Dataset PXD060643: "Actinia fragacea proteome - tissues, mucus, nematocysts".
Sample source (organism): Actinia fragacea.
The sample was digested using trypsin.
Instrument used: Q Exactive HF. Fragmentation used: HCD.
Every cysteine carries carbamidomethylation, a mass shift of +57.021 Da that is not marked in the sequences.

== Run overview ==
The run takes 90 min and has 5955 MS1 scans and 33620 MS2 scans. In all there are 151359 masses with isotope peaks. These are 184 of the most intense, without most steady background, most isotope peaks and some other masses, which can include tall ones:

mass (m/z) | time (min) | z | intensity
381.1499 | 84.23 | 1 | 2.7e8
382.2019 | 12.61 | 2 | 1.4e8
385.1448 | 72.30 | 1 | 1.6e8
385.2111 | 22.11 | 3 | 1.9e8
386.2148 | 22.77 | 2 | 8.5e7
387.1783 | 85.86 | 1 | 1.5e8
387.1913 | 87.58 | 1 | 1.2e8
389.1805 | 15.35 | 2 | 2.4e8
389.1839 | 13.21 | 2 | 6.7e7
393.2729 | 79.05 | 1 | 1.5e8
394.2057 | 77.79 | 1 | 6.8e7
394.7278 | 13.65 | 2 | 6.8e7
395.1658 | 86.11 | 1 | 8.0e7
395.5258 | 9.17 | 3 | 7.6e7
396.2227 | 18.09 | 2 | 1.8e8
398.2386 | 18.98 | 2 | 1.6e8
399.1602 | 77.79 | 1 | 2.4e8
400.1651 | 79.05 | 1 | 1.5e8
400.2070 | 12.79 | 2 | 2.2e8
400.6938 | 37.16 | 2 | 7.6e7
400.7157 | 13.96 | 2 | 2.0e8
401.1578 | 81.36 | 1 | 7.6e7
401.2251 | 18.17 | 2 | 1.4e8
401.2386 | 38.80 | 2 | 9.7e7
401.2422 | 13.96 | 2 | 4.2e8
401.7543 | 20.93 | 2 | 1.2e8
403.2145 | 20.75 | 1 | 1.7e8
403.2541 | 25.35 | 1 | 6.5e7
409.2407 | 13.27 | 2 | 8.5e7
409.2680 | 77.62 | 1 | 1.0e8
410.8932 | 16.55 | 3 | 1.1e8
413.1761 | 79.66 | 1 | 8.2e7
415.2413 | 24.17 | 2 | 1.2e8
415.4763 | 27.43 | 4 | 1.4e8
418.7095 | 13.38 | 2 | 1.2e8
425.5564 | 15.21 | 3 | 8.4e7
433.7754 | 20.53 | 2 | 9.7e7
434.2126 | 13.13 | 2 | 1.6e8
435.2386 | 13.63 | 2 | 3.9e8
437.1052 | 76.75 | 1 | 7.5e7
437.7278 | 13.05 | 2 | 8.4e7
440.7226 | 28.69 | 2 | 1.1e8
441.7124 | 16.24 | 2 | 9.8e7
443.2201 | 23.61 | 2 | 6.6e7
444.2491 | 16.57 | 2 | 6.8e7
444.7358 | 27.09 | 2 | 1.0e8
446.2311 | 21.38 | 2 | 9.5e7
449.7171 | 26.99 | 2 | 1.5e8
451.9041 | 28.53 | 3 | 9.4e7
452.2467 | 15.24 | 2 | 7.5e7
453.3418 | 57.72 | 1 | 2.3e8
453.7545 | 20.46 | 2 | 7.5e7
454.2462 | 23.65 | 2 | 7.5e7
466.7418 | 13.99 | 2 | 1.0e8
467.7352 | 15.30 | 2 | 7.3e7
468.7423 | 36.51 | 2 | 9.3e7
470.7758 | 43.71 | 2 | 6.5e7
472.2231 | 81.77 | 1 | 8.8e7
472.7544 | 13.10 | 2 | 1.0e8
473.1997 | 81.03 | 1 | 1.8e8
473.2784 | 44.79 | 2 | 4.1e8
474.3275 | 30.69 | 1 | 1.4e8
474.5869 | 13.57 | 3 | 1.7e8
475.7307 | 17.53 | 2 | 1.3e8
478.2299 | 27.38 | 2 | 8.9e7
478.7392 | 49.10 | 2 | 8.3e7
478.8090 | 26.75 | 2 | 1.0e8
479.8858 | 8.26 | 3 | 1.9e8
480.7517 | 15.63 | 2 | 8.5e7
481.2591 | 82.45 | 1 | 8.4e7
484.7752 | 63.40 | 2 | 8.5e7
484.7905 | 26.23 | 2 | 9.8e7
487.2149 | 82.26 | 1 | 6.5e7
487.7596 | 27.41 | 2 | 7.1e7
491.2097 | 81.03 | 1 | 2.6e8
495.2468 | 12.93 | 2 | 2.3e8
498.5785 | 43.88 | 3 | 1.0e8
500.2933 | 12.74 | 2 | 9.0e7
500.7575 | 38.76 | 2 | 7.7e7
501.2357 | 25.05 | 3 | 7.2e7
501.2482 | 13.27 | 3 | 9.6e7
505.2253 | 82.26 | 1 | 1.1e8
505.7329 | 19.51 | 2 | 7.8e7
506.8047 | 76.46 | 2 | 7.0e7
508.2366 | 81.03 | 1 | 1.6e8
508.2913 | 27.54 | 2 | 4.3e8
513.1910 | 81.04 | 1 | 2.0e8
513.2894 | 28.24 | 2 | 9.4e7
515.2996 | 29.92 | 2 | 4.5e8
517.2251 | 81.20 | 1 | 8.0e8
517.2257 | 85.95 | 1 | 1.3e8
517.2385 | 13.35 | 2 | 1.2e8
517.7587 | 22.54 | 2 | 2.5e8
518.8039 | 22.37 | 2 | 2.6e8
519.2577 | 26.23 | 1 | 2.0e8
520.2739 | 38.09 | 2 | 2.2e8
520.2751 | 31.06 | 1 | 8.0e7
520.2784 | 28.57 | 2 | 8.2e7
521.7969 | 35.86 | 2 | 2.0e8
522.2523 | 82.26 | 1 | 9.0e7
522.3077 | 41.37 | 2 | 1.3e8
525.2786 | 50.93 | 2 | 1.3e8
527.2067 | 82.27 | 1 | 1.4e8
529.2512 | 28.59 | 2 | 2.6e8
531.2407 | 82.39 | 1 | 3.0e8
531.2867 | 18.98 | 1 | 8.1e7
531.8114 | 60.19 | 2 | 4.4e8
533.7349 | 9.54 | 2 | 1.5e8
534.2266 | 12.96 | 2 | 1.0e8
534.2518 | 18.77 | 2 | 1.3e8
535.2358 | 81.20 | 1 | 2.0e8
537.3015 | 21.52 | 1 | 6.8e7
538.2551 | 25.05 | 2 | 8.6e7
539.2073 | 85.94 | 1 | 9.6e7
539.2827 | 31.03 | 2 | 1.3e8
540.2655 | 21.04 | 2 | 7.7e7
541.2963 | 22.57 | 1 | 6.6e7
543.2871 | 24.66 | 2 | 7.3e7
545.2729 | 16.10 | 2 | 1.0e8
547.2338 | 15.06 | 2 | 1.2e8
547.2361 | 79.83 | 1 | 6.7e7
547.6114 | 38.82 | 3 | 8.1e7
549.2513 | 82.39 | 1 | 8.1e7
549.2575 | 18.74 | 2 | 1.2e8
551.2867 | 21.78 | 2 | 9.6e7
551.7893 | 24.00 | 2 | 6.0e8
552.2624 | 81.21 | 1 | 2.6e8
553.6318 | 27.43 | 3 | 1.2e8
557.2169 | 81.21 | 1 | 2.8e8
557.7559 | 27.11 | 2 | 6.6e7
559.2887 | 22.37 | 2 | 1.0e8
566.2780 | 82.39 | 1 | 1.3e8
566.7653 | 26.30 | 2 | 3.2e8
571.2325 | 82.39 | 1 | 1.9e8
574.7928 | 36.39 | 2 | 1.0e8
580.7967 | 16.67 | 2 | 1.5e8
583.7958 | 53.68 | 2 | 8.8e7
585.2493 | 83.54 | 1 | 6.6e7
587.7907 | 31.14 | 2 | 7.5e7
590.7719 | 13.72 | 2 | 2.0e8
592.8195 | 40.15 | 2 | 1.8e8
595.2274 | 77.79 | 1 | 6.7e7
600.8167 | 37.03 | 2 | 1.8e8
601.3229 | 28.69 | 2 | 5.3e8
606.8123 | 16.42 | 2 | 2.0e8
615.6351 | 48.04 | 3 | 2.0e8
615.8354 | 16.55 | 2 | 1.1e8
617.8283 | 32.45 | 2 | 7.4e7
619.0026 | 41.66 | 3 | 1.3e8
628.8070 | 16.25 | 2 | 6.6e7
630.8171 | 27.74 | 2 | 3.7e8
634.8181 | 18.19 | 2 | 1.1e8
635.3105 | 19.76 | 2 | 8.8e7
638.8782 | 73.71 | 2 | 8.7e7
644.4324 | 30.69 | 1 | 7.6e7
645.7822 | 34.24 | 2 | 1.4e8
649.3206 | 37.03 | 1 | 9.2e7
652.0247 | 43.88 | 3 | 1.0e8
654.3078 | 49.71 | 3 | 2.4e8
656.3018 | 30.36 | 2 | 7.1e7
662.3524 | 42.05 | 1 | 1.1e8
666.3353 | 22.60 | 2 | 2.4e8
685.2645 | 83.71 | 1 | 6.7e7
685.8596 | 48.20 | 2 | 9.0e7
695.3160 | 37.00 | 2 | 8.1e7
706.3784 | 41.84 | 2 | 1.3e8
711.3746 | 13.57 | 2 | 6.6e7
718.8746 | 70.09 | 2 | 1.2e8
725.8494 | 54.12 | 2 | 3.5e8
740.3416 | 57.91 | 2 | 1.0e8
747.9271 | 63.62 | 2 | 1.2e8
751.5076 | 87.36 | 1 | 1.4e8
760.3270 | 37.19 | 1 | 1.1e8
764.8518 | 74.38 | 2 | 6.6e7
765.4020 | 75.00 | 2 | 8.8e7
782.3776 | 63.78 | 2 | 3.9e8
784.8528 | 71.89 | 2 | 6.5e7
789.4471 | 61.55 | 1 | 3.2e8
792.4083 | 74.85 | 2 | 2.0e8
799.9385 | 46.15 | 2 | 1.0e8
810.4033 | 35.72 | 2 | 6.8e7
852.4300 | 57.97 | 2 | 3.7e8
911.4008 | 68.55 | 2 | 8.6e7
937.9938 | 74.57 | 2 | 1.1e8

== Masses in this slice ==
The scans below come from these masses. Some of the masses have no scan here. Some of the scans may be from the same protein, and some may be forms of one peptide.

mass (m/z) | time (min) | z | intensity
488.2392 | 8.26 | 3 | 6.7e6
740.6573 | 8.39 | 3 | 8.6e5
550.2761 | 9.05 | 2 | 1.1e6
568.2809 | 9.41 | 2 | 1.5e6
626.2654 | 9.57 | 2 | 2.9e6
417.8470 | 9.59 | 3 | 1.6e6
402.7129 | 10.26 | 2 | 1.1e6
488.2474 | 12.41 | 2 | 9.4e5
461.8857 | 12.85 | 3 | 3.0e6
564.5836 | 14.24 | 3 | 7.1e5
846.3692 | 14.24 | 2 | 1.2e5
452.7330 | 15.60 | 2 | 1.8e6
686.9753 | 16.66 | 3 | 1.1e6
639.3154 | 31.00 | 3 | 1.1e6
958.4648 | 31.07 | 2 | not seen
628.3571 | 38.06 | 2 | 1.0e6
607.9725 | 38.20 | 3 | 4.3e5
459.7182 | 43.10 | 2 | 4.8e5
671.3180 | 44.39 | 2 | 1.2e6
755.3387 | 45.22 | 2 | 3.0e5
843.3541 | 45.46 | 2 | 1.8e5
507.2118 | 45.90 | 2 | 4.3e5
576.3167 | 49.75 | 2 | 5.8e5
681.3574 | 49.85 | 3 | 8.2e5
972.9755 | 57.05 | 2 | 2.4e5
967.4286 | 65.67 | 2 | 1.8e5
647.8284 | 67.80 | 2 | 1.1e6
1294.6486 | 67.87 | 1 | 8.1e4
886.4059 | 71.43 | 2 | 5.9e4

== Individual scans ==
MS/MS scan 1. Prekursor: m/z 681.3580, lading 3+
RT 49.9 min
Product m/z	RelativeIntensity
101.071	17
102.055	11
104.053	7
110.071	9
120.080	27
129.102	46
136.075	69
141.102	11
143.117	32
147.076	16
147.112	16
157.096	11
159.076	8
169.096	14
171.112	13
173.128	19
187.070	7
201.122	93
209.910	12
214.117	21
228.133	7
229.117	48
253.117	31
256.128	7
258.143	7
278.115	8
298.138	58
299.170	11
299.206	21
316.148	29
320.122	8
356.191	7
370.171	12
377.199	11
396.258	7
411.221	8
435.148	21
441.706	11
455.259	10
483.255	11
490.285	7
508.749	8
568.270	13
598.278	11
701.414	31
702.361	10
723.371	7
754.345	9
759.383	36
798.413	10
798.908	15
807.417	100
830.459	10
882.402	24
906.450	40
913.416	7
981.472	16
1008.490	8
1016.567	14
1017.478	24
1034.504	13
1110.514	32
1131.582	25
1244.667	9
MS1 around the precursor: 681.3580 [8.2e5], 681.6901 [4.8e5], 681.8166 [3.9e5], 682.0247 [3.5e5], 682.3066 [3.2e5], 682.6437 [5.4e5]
Putative peptide: DISIPASNIDSVEPSKLEK
Estimated confidence: almost certain, 99%
Fragment annotation: 807.417 = y15(2+) | 201.122 = a2 | 298.138 = b3-H2O | 229.117 = b2 | 129.102 = y1-H2O | 701.414 = y6 | 316.148 = b3 | 1131.582 = y10 | 147.112 = y1 | 798.908 = y15-NH3(2+) | 370.171 = int(PASN) | 483.255 = int(PASNI) | 598.278 = int(PASNID) | 102.055 = E immonium | 830.459 = y7 | 798.413 = y15-H2O(2+) | 1244.667 = y11 | 411.221 = b4-H2O | 1008.490 = b10-H2O | 258.143 = y2-H2O | 723.371 = y13(2+) | 256.128 = int(PAS)

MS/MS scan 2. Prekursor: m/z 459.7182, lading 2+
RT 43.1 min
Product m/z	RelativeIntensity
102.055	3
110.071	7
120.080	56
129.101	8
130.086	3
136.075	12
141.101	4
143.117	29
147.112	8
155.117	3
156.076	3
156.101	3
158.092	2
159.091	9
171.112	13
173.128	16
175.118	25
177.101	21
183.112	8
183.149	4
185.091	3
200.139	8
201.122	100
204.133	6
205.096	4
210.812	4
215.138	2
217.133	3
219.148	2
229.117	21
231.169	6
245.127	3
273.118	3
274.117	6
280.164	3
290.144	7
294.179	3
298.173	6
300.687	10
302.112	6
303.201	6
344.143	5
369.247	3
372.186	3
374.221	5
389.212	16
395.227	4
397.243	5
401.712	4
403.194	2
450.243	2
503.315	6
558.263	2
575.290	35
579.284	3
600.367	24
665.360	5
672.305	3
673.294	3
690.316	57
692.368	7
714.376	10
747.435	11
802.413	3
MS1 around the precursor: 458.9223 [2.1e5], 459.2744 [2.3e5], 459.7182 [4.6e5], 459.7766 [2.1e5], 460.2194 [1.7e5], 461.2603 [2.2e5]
Putative peptide: DLDWVDR
Estimated confidence: almost certain, 99%
Fragment annotation: 201.122 = a2 | 690.316 = y5 | 575.290 = y4 | 175.118 = y1 | 229.117 = b2 | 389.212 = y3 | 159.091 = W immonium | 290.144 = y2 | 302.112 = int(DW) | 274.117 = int(DW-CO) | 344.143 = b3 | 673.294 = y5-NH3 | 672.305 = y5-H2O | 273.118 = y2-NH3 | 372.186 = y3-NH3 | 558.263 = y4-NH3 | 158.092 = y1-NH3

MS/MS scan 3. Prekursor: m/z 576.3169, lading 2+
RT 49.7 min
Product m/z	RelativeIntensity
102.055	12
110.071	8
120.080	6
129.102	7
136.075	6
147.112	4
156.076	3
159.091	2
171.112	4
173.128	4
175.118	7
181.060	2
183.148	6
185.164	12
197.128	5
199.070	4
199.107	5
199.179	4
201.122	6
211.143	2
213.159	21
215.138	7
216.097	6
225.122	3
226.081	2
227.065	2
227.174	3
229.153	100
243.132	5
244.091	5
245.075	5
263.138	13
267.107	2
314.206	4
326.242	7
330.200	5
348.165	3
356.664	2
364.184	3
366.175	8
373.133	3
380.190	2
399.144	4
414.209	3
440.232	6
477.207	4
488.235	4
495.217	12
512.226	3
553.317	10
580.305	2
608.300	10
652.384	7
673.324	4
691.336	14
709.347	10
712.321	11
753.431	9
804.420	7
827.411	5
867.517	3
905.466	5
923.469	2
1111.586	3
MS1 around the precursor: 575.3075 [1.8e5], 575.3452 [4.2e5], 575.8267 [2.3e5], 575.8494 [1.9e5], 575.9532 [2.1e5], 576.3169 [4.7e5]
Putative peptide: EVHELTITPI
Estimated confidence: almost certain, 99%
Fragment annotation: 229.153 = y2 | 691.336 = b6-H2O | 495.217 = b4 | 102.055 = a1 | 608.300 = b5 | 709.347 = b6 | 366.175 = b3 | 110.071 = H immonium | 215.138 = int(LT) | 804.420 = b7-H2O | 201.122 = a2 | 243.132 = int(EL) | 199.107 = int(TP) | 197.128 = int(LT-H2O) | 330.200 = y3 | 905.466 = b8-H2O | 477.207 = b4-H2O | 171.112 = int(TP-CO) | 225.122 = int(EL-H2O) | 348.165 = b3-H2O | 580.305 = a5 | 923.469 = b8 | 380.190 = int(HEL) | 211.143 = y2-H2O | 267.107 = int(HE)

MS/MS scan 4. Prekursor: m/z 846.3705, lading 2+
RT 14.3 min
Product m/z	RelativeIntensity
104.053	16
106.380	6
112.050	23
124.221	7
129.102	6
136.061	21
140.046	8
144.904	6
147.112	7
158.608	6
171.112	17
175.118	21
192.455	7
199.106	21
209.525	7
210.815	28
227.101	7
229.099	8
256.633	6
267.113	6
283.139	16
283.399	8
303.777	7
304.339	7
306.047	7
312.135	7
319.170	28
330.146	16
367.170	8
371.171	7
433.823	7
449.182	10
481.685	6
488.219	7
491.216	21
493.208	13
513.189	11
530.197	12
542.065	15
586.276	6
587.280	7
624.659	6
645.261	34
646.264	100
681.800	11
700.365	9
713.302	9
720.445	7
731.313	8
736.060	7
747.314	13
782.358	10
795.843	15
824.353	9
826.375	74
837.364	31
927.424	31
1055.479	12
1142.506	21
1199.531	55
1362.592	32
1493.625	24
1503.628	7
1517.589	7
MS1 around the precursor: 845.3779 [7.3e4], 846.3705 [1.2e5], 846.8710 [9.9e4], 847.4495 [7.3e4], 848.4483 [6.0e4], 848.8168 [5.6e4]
Putative peptide: TPMYGSQTPTHGDGSR
Estimated confidence: almost certain, 99%
Fragment annotation: 826.375 = y8 | 1199.531 = y12 | 1362.592 = y13 | 927.424 = y9 | 837.364 = prec-H2O(2+) | 319.170 = y3 | 1493.625 = y14 | 491.216 = y5 | 199.106 = b2 | 175.118 = y1 | 1142.506 = y11 | 171.112 = a2 | 104.053 = M immonium | 330.146 = b3 | 795.843 = y15(2+) | 747.314 = y14(2+) | 493.208 = b4 | 1055.479 = y10 | 681.800 = y13(2+) | 449.182 = int(PMYG) | 229.099 = int(PM) | 312.135 = b3-H2O

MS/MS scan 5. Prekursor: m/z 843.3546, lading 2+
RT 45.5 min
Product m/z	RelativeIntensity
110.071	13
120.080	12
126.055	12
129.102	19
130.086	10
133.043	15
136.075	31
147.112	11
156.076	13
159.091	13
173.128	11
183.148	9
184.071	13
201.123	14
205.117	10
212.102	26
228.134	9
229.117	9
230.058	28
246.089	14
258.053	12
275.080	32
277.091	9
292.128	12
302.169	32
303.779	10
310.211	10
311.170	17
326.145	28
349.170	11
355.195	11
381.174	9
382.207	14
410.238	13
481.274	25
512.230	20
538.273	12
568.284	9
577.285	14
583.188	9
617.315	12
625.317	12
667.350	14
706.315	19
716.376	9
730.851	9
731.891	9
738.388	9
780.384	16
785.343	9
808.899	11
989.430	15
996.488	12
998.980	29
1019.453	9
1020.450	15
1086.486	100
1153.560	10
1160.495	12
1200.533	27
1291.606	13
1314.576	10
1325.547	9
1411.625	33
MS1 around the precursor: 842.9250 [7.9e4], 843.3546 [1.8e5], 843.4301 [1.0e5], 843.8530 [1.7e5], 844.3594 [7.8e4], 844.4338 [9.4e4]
Putative peptide: CNPNNPFGCIYSDK
Estimated confidence: almost certain, 99%
Fragment annotation: 1086.486 = y9 | 1411.625 = y12 | 275.080 = b2 | 136.075 = Y immonium | 326.145 = int(NPN) | 1200.533 = y10 | 512.230 = y4 | 706.315 = y12(2+) | 129.102 = y1-H2O | 989.430 = y8 | 133.043 = a1 | 625.317 = y5 | 258.053 = b2-NH3 | 120.080 = F immonium | 349.170 = y3 | 147.112 = y1 | 130.086 = y1-NH3 | 1314.576 = y11 | 583.188 = b5-NH3 | 785.343 = y6

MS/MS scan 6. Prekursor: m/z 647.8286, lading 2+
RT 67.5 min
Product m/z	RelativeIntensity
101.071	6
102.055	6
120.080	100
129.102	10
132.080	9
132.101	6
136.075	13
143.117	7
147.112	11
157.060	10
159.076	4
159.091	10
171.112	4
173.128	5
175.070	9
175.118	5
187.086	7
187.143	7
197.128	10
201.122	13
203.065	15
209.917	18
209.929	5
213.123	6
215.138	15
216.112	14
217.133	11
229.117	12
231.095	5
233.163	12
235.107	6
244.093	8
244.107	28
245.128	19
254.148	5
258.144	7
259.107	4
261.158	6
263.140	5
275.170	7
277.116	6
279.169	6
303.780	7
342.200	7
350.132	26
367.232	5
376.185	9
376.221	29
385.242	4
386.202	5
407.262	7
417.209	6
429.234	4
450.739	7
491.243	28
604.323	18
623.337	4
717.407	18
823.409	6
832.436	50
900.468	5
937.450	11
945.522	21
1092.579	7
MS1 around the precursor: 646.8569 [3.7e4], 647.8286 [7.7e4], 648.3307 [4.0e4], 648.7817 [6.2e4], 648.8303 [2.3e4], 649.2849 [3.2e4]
Putative peptide: SDFLDLLSEQK
Estimated confidence: almost certain, 99%
Fragment annotation: 120.080 = F immonium | 832.436 = y7 | 491.243 = y4 | 350.132 = b3 | 945.522 = y8 | 604.323 = y5 | 717.407 = y6 | 203.065 = b2 | 201.122 = int(LS) | 229.117 = int(LD) | 233.163 = int(FL-CO) | 147.112 = y1 | 129.102 = y1-H2O | 175.070 = a2 | 376.185 = int(DFL) | 275.170 = y2 | 258.144 = y2-NH3 | 1092.579 = y9 | 342.200 = int(LDL) | 261.158 = int(FL) | 102.055 = E immonium | 101.071 = Q immonium | 173.128 = int(LS-CO) | 386.202 = y3-H2O | 429.234 = int(DLLS)

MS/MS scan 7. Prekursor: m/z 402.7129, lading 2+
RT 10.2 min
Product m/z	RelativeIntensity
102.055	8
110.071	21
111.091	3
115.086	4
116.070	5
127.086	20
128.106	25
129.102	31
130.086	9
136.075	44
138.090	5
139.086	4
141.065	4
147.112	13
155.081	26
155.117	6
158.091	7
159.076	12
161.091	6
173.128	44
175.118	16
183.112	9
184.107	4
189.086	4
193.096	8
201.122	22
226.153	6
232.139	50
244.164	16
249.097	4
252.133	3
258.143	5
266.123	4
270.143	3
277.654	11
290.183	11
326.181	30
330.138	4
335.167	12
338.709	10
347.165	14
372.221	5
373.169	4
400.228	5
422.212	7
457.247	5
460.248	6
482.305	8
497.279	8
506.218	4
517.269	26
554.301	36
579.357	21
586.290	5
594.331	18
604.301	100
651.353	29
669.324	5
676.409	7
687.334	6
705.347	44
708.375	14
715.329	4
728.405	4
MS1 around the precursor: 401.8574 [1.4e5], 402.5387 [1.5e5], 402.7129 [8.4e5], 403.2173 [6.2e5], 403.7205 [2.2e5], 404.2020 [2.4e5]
Putative peptide: VTSGIDGR
Estimated confidence: almost certain, 99%
Fragment annotation: 604.301 = y6 | 232.139 = y2 | 173.128 = a2 | 705.347 = y7 | 517.269 = y5 | 201.122 = b2 | 175.118 = y1 | 347.165 = y3 | 183.112 = b2-H2O | 158.091 = y1-NH3 | 460.248 = y4 | 687.334 = y7-H2O | 586.290 = y6-H2O | 258.143 = int(SGI) | 330.138 = y3-NH3 | 373.169 = int(SGID) | 270.143 = b3-H2O

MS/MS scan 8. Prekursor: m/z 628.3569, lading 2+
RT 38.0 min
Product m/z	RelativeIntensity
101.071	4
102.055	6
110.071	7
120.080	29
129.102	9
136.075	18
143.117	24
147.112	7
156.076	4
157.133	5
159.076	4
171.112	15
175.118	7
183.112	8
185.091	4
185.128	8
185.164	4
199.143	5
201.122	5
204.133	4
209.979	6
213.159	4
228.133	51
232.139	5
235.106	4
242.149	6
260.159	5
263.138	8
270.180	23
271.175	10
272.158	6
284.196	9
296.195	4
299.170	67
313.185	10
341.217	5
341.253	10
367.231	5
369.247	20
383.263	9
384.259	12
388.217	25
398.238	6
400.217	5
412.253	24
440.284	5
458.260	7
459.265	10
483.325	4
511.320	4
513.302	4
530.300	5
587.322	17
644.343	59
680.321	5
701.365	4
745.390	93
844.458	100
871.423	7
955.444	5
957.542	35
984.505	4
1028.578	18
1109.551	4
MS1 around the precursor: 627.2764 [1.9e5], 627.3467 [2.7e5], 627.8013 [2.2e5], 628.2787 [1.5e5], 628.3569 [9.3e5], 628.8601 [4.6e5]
Putative peptide: GAVAIVTGGAGGIGR
Estimated confidence: almost certain, 99%
Fragment annotation: 844.458 = y10 | 745.390 = y9 | 299.170 = b4 | 644.343 = y8 | 228.133 = b3 | 957.542 = y11 | 143.117 = int(AV-CO) | 412.253 = b5 | 1028.578 = y12 | 587.322 = y7 | 171.112 = int(AV) | 384.259 = a5 | 271.175 = a4 | 459.265 = y5 | 284.196 = int(VAI) | 383.263 = int(VAIV) | 185.128 = int(AI) | 183.112 = int(VT-H2O) | 175.118 = y1 | 242.149 = int(AVA) | 201.122 = int(VT) | 232.139 = y2 | 157.133 = int(AI-CO) | 530.300 = y6 | 101.071 = a2 | 185.164 = int(IV-CO) | 159.076 = int(TG) | 483.325 = a6 | 511.320 = b6 | 213.159 = int(IV)

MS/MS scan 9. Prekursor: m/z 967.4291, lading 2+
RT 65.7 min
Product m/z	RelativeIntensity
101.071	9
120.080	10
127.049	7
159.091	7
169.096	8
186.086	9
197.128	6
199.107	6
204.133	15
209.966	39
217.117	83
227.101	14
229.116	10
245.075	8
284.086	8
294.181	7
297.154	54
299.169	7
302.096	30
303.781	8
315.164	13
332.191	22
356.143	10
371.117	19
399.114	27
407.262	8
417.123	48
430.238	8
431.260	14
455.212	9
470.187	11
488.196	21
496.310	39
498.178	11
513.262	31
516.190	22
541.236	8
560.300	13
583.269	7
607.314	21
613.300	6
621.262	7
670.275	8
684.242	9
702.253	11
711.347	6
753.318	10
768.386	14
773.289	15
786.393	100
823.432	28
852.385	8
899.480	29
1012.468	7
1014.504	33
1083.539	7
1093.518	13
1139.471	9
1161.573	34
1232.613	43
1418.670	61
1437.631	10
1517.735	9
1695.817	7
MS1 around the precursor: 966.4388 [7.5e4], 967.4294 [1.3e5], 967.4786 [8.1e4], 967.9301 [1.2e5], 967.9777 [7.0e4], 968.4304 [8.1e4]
Putative peptide: N(deam)GEDVGEAFDLPEEVQGK
Estimated confidence: almost certain, 98%
Fragment annotation: 786.393 = y7 | 1418.670 = y13 | 417.123 = b4 | 1232.613 = y11 | 1161.573 = y10 | 1014.504 = y9 | 302.096 = b3 | 899.480 = y8 | 399.114 = b4-H2O | 516.190 = b5 | 332.191 = y3 | 488.196 = a5 | 773.289 = b8 | 204.133 = y2 | 768.386 = y7-H2O | 431.260 = y4 | 227.101 = int(PE) | 315.164 = y3-NH3 | 560.300 = y5 | 498.178 = b5-H2O | 702.253 = b7 | 356.143 = int(PEE) | 229.116 = int(DL) | 120.080 = F immonium | 1517.735 = y14 | 684.242 = b7-H2O | 101.071 = Q immonium | 186.086 = int(QG) | 455.212 = int(DLPE) | 284.086 = b3-H2O | 245.075 = int(ED) | 583.269 = int(PEEVQ) | 199.107 = int(PE-CO)

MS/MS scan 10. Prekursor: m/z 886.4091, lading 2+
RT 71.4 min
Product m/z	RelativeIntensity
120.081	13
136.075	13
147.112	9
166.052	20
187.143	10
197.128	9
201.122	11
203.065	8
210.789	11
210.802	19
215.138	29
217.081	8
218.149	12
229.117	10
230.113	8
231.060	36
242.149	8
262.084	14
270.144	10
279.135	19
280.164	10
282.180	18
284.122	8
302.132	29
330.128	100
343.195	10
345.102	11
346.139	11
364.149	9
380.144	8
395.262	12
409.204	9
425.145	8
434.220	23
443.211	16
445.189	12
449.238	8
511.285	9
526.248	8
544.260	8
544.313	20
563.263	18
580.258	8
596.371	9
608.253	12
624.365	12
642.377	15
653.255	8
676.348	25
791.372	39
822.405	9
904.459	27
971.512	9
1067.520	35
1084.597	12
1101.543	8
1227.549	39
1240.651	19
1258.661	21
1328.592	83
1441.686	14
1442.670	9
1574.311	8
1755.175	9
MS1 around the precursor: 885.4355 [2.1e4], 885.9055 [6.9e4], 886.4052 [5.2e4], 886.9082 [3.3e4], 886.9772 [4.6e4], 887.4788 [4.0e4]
Putative peptide: DDVITCYLDLESEAK picked at isotope +1
Estimated confidence: almost certain, 99%
Fragment annotation: 330.128 = b3 | 1328.592 = y11 | 1227.549 = y10 | 791.372 = y7 | 231.060 = b2 | 1067.520 = y9 | 302.132 = a3 | 215.138 = int(IT) | 904.459 = y8 | 676.348 = y6 | 434.220 = y4 | 563.263 = y5 | 443.211 = b4 | 262.084 = int(TC) | 1441.686 = y12 | 136.075 = Y immonium | 218.149 = y2 | 445.189 = int(DLES) | 201.122 = y2-NH3 | 187.143 = int(IT-CO) | 229.117 = int(LD) | 147.112 = y1 | 197.128 = int(IT-H2O) | 217.081 = int(ES) | 544.260 = b5 | 425.145 = int(TCY) | 203.065 = a2 | 526.248 = b5-H2O

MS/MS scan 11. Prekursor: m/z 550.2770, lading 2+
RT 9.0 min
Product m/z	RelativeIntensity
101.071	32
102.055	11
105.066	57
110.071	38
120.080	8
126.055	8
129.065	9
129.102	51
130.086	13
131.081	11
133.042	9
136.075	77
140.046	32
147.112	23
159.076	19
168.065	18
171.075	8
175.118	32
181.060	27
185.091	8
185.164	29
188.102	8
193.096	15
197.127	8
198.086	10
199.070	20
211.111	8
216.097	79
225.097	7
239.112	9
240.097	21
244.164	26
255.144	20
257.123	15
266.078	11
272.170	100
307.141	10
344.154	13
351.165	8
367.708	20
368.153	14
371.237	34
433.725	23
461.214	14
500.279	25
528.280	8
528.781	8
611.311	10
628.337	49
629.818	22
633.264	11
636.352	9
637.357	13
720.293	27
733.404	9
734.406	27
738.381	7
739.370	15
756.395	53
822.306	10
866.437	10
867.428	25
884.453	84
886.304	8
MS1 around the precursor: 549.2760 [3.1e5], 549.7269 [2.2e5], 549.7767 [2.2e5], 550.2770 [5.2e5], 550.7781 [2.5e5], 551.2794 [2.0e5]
Putative peptide: SQQQQEVPR
Estimated confidence: almost certain, 99%
Fragment annotation: 272.170 = y2 | 884.453 = y7 | 216.097 = b2 | 756.395 = y6 | 628.337 = y5 | 371.237 = y3 | 101.071 = Q immonium | 175.118 = y1 | 500.279 = y4 | 867.428 = y7-NH3 | 433.725 = y7-H2O(2+) | 255.144 = y2-NH3 | 199.070 = b2-NH3 | 739.370 = y6-NH3 | 257.123 = int(QQ) | 344.154 = b3 | 102.055 = E immonium | 866.437 = y7-H2O | 611.311 = y5-NH3 | 198.086 = b2-H2O | 197.127 = int(VP) | 188.102 = a2 | 738.381 = y6-H2O

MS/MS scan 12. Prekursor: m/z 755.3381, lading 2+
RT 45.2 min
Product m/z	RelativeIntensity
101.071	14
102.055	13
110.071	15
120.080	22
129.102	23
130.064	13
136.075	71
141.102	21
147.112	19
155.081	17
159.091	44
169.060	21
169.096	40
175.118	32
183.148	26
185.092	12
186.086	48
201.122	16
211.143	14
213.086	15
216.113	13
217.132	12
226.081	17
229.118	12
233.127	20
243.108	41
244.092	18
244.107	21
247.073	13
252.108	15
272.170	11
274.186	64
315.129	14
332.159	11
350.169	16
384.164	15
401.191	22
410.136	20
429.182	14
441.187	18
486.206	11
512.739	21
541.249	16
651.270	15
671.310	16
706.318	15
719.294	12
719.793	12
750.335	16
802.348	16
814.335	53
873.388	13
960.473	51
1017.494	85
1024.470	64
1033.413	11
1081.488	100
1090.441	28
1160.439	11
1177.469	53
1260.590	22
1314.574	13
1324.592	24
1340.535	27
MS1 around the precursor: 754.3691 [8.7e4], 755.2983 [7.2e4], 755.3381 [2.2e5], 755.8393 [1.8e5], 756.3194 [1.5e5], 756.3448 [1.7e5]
Putative peptide: GQGWGPIYM(ox)DDVR
Estimated confidence: almost certain, 99%
Fragment annotation: 1081.488 = y9 | 1017.494 = y9-CH4SO | 136.075 = Y immonium | 1024.470 = y8 | 274.186 = y2 | 814.335 = y6 | 960.473 = y8-CH4SO | 186.086 = b2 | 159.091 = W immonium | 243.108 = b3 | 175.118 = y1 | 183.148 = int(PI-CO) | 1324.592 = y11 | 401.191 = a4 | 1260.590 = y11-CH4SO | 244.107 = int(GW) | 512.739 = y8(2+) | 169.060 = b2-NH3 | 226.081 = b3-NH3 | 155.081 = int(GP) | 541.249 = y9(2+) | 750.335 = y6-CH4SO | 651.270 = y5 | 429.182 = b4 | 211.143 = int(PI) | 101.071 = Q immonium | 216.113 = int(GW-CO) | 486.206 = b5

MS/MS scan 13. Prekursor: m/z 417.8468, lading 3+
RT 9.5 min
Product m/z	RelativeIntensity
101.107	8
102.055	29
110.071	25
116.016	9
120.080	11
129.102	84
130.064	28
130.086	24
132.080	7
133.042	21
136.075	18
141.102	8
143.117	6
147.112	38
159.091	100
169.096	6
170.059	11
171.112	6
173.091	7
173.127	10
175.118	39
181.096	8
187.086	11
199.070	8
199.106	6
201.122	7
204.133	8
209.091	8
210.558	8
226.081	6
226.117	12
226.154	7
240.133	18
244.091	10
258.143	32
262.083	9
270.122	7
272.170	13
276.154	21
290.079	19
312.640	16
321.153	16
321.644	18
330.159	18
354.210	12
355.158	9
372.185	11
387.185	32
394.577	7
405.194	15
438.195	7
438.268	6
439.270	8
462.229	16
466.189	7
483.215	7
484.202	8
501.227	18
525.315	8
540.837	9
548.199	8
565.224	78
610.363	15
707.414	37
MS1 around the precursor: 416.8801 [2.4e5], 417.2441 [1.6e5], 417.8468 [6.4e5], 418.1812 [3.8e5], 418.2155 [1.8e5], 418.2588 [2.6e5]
Putative peptide: KENEWCEEK
Estimated confidence: almost certain, 99%
Fragment annotation: 159.091 = W immonium | 129.102 = y1-H2O | 565.224 = y4 | 147.112 = y1 | 387.185 = y3-H2O | 258.143 = b2 | 102.055 = E immonium | 130.086 = y1-NH3 | 276.154 = y2 | 133.042 = C(cam) immonium | 240.133 = b2-H2O | 501.227 = b4 | 405.194 = y3 | 372.185 = b3 | 355.158 = b3-NH3 | 548.199 = y4-NH3 | 101.107 = a1 | 484.202 = b4-NH3 | 483.215 = b4-H2O

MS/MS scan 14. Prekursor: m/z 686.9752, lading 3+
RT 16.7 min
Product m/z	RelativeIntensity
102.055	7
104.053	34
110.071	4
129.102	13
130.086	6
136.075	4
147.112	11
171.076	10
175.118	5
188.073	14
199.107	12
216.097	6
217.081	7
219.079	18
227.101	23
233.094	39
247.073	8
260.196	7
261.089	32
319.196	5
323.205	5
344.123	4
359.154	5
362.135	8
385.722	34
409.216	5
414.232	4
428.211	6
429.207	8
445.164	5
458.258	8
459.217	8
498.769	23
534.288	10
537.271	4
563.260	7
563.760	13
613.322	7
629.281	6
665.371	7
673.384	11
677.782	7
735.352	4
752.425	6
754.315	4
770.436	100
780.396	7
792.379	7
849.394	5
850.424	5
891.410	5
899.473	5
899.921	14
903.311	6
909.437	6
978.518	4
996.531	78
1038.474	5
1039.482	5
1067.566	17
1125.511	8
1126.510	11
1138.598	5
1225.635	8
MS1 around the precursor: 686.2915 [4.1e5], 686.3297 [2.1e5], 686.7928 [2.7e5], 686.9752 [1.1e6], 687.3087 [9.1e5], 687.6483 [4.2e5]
Putative peptide: METNNDESAAPEPPKETAK
Estimated confidence: highly likely, 90%
Fragment annotation: 770.436 = y7 | 996.531 = y9 | 233.094 = a2 | 385.722 = y7(2+) | 104.053 = M immonium | 261.089 = b2 | 227.101 = int(PE) | 498.769 = y9(2+) | 1067.566 = y10 | 899.921 = y17(2+) | 129.102 = y1-H2O | 199.107 = int(PE-CO) | 673.384 = y6 | 147.112 = y1 | 534.288 = y10(2+) | 362.135 = b3 | 1225.635 = y12 | 613.322 = y12(2+) | 792.379 = y15(2+) | 217.081 = int(ES) | 102.055 = E immonium | 903.311 = b8-H2O | 216.097 = int(TN) | 752.425 = y7-H2O | 130.086 = y1-NH3 | 319.196 = y3 | 445.164 = int(TNND) | 323.205 = int(PPK) | 1138.598 = y11 | 899.473 = y8 | 849.394 = y16(2+) | 891.410 = y17-NH3(2+) | 359.154 = int(ESAA) | 735.352 = y14(2+) | 344.123 = b3-H2O | 978.518 = y9-H2O

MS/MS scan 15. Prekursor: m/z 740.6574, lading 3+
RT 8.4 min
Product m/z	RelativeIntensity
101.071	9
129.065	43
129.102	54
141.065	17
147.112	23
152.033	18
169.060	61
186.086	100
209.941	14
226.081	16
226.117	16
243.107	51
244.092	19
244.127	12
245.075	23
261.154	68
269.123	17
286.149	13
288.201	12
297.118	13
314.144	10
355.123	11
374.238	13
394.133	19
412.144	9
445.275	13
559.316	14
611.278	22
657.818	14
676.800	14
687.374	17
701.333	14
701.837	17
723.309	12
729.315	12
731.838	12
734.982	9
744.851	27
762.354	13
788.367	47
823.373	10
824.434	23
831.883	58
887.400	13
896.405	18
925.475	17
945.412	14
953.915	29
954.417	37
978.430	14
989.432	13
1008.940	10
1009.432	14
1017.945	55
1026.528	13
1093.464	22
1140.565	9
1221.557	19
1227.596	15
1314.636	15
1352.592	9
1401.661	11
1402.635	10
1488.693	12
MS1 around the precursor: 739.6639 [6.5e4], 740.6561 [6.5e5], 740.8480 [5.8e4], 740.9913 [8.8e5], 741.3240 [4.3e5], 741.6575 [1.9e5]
Putative peptide: GQGADESSSSSSNTTHQNAINK
Estimated confidence: almost certain, 99%
Fragment annotation: 186.086 = b2 | 261.154 = y2 | 169.060 = b2-NH3 | 831.883 = y16(2+) | 1017.945 = y20(2+) | 129.102 = y1-H2O | 243.107 = b3 | 788.367 = y15(2+) | 129.065 = int(GA) | 954.417 = y18(2+)+i | 953.915 = y18(2+) | 744.851 = y14(2+) | 824.434 = y7 | 147.112 = y1 | 245.075 = int(DE) | 244.092 = int(GAD) | 896.405 = y17(2+) | 687.374 = y6 | 925.475 = y8 | 701.837 = y13(2+)+i | 226.081 = b3-NH3 | 1227.596 = y11 | 1314.636 = y12 | 559.316 = y5 | 657.818 = y12(2+) | 1009.432 = y20-NH3(2+) | 945.412 = y18-NH3(2+) | 701.333 = y13(2+) | 1026.528 = y9 | 297.118 = b4-NH3 | 374.238 = y3 | 887.400 = y17-H2O(2+) | 445.275 = y4 | 989.432 = y19(2+) | 286.149 = a4 | 244.127 = y2-NH3 | 1488.693 = y14 | 1401.661 = y13 | 823.373 = y16-NH3(2+) | 1008.940 = y20-H2O(2+) | 314.144 = b4 | 1140.565 = y10 | 734.982 = prec-NH3(3+) | 101.071 = Q immonium | 412.144 = b5-NH3

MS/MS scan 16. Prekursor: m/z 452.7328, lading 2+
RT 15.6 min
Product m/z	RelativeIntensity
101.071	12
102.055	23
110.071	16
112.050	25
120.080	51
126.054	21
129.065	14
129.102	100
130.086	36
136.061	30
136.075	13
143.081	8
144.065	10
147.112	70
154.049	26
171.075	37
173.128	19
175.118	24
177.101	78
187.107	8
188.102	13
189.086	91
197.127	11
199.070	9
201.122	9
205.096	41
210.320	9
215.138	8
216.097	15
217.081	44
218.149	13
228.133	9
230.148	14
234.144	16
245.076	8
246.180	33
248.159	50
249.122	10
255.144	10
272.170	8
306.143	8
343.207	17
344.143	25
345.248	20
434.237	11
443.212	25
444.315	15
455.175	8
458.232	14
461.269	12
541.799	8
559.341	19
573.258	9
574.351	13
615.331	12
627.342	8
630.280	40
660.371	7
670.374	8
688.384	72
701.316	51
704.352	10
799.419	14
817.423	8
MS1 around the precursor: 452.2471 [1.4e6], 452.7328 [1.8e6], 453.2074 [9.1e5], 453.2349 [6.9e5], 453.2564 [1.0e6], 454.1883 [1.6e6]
Putative peptide: SEEDVVVK
Estimated confidence: almost certain, 99%
Fragment annotation: 129.102 = y1-H2O | 189.086 = a2 | 688.384 = y6 | 147.112 = y1 | 217.081 = b2 | 130.086 = y1-NH3 | 246.180 = y2 | 443.212 = int(EDVV) | 344.143 = int(EDV) | 102.055 = E immonium | 345.248 = y3 | 559.341 = y5 | 444.315 = y4 | 799.419 = y7-H2O | 199.070 = b2-H2O | 670.374 = y6-H2O | 817.423 = y7

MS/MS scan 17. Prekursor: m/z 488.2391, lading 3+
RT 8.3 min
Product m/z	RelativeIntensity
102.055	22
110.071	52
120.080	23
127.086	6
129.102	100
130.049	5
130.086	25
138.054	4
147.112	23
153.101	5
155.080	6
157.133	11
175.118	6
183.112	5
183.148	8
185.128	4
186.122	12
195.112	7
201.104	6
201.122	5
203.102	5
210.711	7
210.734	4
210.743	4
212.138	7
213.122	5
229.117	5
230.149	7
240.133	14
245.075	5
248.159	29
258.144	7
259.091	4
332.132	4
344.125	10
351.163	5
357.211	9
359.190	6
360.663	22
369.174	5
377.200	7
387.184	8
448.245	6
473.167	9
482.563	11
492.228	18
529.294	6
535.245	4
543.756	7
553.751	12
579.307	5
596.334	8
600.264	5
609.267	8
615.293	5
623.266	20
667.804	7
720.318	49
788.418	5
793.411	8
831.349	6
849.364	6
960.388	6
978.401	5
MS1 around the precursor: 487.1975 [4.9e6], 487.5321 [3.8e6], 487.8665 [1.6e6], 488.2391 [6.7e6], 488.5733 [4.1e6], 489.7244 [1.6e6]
Putative peptide: KVEKEEPMDETK
Estimated confidence: almost certain, 98%
Fragment annotation: 129.102 = y1-H2O | 720.318 = y6 | 248.159 = y2 | 130.086 = y1-NH3 | 147.112 = y1 | 102.055 = E immonium | 360.663 = y6(2+) | 623.266 = y5 | 492.228 = y4 | 240.133 = int(EK-H2O) | 553.751 = y9(2+) | 482.563 = prec-NH3(3+) | 344.125 = int(PMD) | 473.167 = int(EPMD) | 357.211 = b3 | 609.267 = y10-H2O(2+) | 596.334 = b5-H2O | 387.184 = int(EKE) | 230.149 = y2-H2O | 258.144 = int(EK) | 377.200 = y3 | 543.756 = b9(2+) | 667.804 = y11(2+) | 849.364 = y7 | 359.190 = y3-H2O | 831.349 = y7-H2O | 960.388 = y8-H2O | 978.401 = y8 | 369.174 = int(EKE-H2O) | 201.122 = int(VE-CO) | 229.117 = int(VE) | 245.075 = int(DE) | 259.091 = int(EE) | 535.245 = b9-NH3(2+)

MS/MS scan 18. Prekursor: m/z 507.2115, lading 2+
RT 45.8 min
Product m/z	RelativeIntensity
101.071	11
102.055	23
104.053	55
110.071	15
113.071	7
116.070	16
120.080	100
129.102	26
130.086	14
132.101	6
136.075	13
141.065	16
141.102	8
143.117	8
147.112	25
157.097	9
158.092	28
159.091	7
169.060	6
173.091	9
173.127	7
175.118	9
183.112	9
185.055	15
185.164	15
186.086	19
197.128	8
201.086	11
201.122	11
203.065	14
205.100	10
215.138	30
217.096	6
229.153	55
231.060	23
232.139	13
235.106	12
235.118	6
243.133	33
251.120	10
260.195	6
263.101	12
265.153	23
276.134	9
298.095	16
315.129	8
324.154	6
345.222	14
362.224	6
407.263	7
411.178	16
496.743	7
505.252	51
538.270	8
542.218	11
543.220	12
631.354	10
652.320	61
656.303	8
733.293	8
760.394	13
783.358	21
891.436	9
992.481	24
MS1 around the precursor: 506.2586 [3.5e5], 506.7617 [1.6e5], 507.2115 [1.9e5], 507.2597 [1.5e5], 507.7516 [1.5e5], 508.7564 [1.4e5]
Putative peptide: DDMFCIGR
Estimated confidence: almost certain, 99%
Fragment annotation: 120.080 = F immonium | 652.320 = y5 | 104.053 = M immonium | 505.252 = y4 | 158.092 = y1-NH3 | 231.060 = b2 | 783.358 = y6 | 345.222 = y3 | 203.065 = a2 | 232.139 = y2 | 175.118 = y1

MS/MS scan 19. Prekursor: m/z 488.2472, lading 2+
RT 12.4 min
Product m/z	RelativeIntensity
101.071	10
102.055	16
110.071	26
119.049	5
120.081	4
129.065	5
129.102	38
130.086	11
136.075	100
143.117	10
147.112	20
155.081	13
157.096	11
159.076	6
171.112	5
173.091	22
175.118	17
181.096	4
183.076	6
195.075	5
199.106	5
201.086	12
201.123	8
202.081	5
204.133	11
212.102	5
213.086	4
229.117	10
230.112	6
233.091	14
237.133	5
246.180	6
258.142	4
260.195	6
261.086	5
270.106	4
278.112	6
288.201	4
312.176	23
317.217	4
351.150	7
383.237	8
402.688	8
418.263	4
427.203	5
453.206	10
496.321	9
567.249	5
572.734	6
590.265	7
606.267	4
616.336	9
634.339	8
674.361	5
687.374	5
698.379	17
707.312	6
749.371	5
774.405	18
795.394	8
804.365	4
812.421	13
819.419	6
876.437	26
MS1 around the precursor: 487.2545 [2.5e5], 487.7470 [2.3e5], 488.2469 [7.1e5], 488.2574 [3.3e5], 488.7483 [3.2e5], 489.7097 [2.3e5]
Putative peptide: YNSDLHVK
Estimated confidence: highly likely, 95%
Fragment annotation: 136.075 = Y immonium | 129.102 = y1-H2O | 110.071 = H immonium | 147.112 = y1 | 698.379 = y6 | 812.421 = y7 | 130.086 = y1-NH3 | 453.206 = int(SDLH) | 496.321 = y4 | 795.394 = y7-NH3 | 383.237 = y3 | 278.112 = b2 | 246.180 = y2 | 261.086 = b2-NH3

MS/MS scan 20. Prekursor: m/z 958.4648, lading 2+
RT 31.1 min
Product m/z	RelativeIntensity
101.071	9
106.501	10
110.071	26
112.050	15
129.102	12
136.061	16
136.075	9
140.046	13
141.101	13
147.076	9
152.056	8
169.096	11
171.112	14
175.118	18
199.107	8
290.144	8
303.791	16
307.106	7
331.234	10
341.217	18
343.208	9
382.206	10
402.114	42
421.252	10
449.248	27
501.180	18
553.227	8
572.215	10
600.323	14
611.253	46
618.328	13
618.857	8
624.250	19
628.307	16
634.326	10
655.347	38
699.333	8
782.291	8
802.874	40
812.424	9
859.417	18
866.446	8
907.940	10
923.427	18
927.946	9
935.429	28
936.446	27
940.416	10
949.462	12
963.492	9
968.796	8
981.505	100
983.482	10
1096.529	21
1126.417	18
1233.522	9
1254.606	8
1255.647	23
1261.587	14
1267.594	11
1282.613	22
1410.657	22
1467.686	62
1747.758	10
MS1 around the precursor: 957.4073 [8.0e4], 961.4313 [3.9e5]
Putative peptide: TPLHGGAWDPTQPNTPAR
Estimated confidence: highly likely, 90%
Fragment annotation: 981.505 = y9 | 1467.686 = y14 | 802.874 = y15(2+) | 655.347 = y6 | 935.429 = b9 | 449.248 = b4 | 110.071 = H immonium | 1410.657 = y13 | 1282.613 = y11 | 1096.529 = y10 | 859.417 = y16(2+) | 175.118 = y1 | 1261.587 = b12 | 171.112 = a2 | 141.101 = int(PA-CO) | 949.462 = prec-H2O(2+) | 169.096 = int(PA) | 907.940 = y17(2+) | 421.252 = a4 | 634.326 = b7 | 343.208 = y3 | 963.492 = y9-H2O | 101.071 = Q immonium | 199.107 = b2 | 866.446 = y8-H2O

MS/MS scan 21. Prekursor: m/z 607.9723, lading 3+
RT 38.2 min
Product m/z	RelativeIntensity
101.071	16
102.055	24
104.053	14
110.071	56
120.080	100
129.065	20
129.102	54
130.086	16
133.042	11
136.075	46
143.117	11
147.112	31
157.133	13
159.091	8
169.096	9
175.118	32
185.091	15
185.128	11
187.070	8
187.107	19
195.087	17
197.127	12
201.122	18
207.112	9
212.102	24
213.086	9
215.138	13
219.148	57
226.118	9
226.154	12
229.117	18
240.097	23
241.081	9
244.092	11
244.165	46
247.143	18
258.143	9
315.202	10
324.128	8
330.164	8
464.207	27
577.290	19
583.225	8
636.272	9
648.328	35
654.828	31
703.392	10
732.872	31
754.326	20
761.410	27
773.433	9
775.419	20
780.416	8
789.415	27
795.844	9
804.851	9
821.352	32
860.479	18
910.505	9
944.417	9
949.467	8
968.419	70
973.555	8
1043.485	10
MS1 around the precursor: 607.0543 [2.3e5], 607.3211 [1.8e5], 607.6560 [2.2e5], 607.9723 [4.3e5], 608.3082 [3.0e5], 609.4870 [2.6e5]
Putative peptide: unassigned

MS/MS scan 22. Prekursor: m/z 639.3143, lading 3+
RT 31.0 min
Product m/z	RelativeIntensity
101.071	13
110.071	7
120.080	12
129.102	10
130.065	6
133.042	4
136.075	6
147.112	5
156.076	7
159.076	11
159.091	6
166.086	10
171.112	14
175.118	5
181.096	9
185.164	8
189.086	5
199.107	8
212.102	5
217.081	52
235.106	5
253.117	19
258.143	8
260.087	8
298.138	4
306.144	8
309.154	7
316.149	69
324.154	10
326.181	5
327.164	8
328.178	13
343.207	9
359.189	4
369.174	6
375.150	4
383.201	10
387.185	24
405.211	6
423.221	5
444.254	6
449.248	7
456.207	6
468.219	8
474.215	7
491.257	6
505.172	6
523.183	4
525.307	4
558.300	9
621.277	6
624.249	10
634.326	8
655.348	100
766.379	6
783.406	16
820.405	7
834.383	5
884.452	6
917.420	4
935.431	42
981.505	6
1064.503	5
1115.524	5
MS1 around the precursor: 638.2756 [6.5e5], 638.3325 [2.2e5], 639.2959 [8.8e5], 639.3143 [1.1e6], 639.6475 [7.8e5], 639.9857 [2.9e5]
Same neutral mass as scan 20, at another charge and at about the same time. Shared peaks include that scan's b2, b4, b7, b9, y1, y3, y6 and y9.
Putative peptide: TPLHGGAWDPTQPNTPAR
Estimated confidence: almost certain, 99%
Fragment annotation: 655.348 = y6 | 935.431 = b9 | 783.406 = y7 | 171.112 = a2 | 328.178 = y6(2+) | 101.071 = Q immonium | 383.201 = y7-H2O(2+) | 343.207 = y3 | 558.300 = y5 | 181.096 = b2-H2O | 468.219 = b9(2+) | 634.326 = b7 | 327.164 = int(PTQ) | 199.107 = b2 | 309.154 = int(PTQ-H2O) | 820.405 = b8 | 449.248 = b4 | 110.071 = H immonium | 981.505 = y9 | 766.379 = y7-NH3 | 884.452 = y8 | 491.257 = y9(2+) | 159.091 = W immonium | 444.254 = y4 | 212.102 = int(PN) | 175.118 = y1 | 1115.524 = b11-H2O | 326.181 = y3-NH3 | 917.420 = b9-H2O

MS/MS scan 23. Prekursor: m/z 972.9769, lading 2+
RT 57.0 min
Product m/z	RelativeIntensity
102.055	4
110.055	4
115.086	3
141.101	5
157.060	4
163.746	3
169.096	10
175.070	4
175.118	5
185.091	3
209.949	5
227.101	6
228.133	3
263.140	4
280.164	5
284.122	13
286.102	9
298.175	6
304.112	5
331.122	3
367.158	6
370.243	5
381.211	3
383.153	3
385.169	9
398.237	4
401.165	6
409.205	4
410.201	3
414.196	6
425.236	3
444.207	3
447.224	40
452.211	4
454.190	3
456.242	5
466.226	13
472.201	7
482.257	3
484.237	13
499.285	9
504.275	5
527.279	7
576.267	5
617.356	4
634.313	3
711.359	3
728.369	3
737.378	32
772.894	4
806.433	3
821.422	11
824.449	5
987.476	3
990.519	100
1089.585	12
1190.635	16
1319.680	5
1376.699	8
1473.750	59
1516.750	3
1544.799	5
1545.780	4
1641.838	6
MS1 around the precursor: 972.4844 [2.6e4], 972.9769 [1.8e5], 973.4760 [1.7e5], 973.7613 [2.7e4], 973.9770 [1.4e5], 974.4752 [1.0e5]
Putative peptide: SSEPAPGETVPFELTVER
Estimated confidence: almost certain, 99%
Fragment annotation: 990.519 = y8 | 1473.750 = y13 | 737.378 = y13(2+) | 1190.635 = y10 | 284.122 = int(PGE) | 484.237 = int(PGETV) | 1089.585 = y9 | 821.422 = y15(2+) | 169.096 = int(PA) | 385.169 = int(SEPA) | 286.102 = b3-H2O | 1376.699 = y12 | 472.201 = b5 | 1641.838 = y15 | 298.175 = int(TVP) | 401.165 = b4 | 227.101 = int(EP) | 280.164 = int(TVP-H2O) | 175.118 = y1 | 304.112 = b3 | 1544.799 = y14 | 1319.680 = y11 | 504.275 = y4 | 141.101 = int(PA-CO) | 102.055 = E immonium | 617.356 = y5 | 772.894 = y14(2+) | 452.211 = int(PAPGE) | 175.070 = b2 | 157.060 = b2-H2O | 728.369 = y13-H2O(2+) | 444.207 = a5 | 454.190 = b5-H2O | 383.153 = b4-H2O

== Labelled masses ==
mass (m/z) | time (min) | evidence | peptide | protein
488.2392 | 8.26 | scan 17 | KVEKEEPMDETK | Heterogeneous nuclear ribonucleoprotein U-like protein 1 (A0A6P8IS67)
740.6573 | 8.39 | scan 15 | GQGADESSSSSSNTTHQNAINK | Actin-related protein 2/3 complex subunit (A0A6P8HNC4)
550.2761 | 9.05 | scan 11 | SQQQQEVPR | Transcription elongation regulator 1-like (A0A6P8J5J5)
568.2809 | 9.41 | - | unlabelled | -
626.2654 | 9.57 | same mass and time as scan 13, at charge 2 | KENEWCEEK | S-phase kinase-associated protein 1 (A0A6P8I1V0)
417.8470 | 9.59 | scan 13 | KENEWCEEK | S-phase kinase-associated protein 1 (A0A6P8I1V0)
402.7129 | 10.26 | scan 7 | VTSGIDGR | Actin-related protein 2/3 complex subunit (A0A6P8HNC4)
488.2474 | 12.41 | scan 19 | YNSDLHVK | Heterogeneous nuclear ribonucleoprotein U-like protein 1 (A0A6P8IS67)
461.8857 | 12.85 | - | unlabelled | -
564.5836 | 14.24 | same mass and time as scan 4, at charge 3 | TPMYGSQTPTHGDGSR | Transcription elongation factor SPT5 (A0A6P8HWX2)
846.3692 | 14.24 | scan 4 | TPMYGSQTPTHGDGSR | Transcription elongation factor SPT5 (A0A6P8HWX2)
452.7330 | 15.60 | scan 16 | SEEDVVVK | Microtubule-associated protein 1B-like (A0A6P8IAZ9)
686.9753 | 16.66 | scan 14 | METNNDESAAPEPPKETAK | Heterogeneous nuclear ribonucleoprotein U-like protein 1 (A0A6P8IS67)
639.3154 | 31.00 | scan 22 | TPLHGGAWDPTQPNTPAR | Transcription elongation factor SPT5 (A0A6P8HWX2)
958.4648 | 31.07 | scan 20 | TPLHGGAWDPTQPNTPAR | Transcription elongation factor SPT5 (A0A6P8HWX2)
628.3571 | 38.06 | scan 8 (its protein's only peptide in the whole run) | GAVAIVTGGAGGIGR | 15-hydroxyprostaglandin dehydrogenase [NAD(+)] (A0A6P8H836) (rests on one peptide)
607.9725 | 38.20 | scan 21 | unlabelled | -
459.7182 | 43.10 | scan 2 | DLDWVDR | Probable inactive 1-aminocyclopropane-1-carboxylate synthase-like protein 2 (A0A6P8JCK1)
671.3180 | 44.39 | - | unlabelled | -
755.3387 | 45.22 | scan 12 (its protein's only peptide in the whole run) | GQGWGPIYM(ox)DDVR | Deleted in malignant brain tumors 1 protein-like (A0A6P8HHI3) (rests on one peptide)
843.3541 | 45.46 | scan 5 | CNPNNPFGCIYSDK | Probable inactive 1-aminocyclopropane-1-carboxylate synthase-like protein 2 (A0A6P8JCK1)
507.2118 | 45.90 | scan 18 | DDMFCIGR | Deleted in malignant brain tumors 1 protein-like (A0A6P8IDD0)
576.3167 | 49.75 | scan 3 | EVHELTITPI | Actin-related protein 2/3 complex subunit (A0A6P8HNC4)
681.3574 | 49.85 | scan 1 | DISIPASNIDSVEPSKLEK | Transcription elongation factor SPT5 (A0A6P8HWX2)
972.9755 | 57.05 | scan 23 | SSEPAPGETVPFELTVER | Probable inactive 1-aminocyclopropane-1-carboxylate synthase-like protein 2 (A0A6P8JCK1)
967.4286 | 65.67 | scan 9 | N(deam)GEDVGEAFDLPEEVQGK | Heterogeneous nuclear ribonucleoprotein U-like protein 1 (A0A6P8IS67)
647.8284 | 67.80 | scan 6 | SDFLDLLSEQK | Transcription elongation regulator 1-like (A0A6P8J5J5)
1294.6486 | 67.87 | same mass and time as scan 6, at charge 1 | SDFLDLLSEQK | Transcription elongation regulator 1-like (A0A6P8J5J5)
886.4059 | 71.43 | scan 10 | DDVITCYLDLESEAK picked at isotope +1 | Heterogeneous nuclear ribonucleoprotein U-like protein 1 (A0A6P8IS67)

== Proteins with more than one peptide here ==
- Scans 1, 4, 20 and 22: 3 peptides of Transcription elongation factor SPT5 (LOC116293824, A0A6P8HWX2, Actinia tenebrosa). These scans cover residues 768-783, 799-816 and 956-974 of its 1023 residues.
- Scans 2, 5 and 23: 3 peptides of Probable inactive 1-aminocyclopropane-1-carboxylate synthase-like protein 2 (LOC116308956, A0A6P8JCK1, Actinia tenebrosa). These scans cover residues 101-118, 139-152 and 254-260 of its 380 residues.
- Scans 3, 7 and 15: 3 peptides of Actin-related protein 2/3 complex subunit (LOC116291185, A0A6P8HNC4, Actinia tenebrosa). These scans cover residues 5-14, 314-335 and 350-357 of its 376 residues.
- Scans 6 and 11: 2 peptides of Transcription elongation regulator 1-like (LOC116308607, A0A6P8J5J5, Actinia tenebrosa). These scans cover residues 807-815 and 967-977 of its 1269 residues.
- Scans 9, 10, 14, 17 and 19: 5 peptides of Heterogeneous nuclear ribonucleoprotein U-like protein 1 (LOC116303734, A0A6P8IS67, Actinia tenebrosa). These scans cover residues 121-139, 160-171, 217-224, 326-340 and 347-364 of its 842 residues.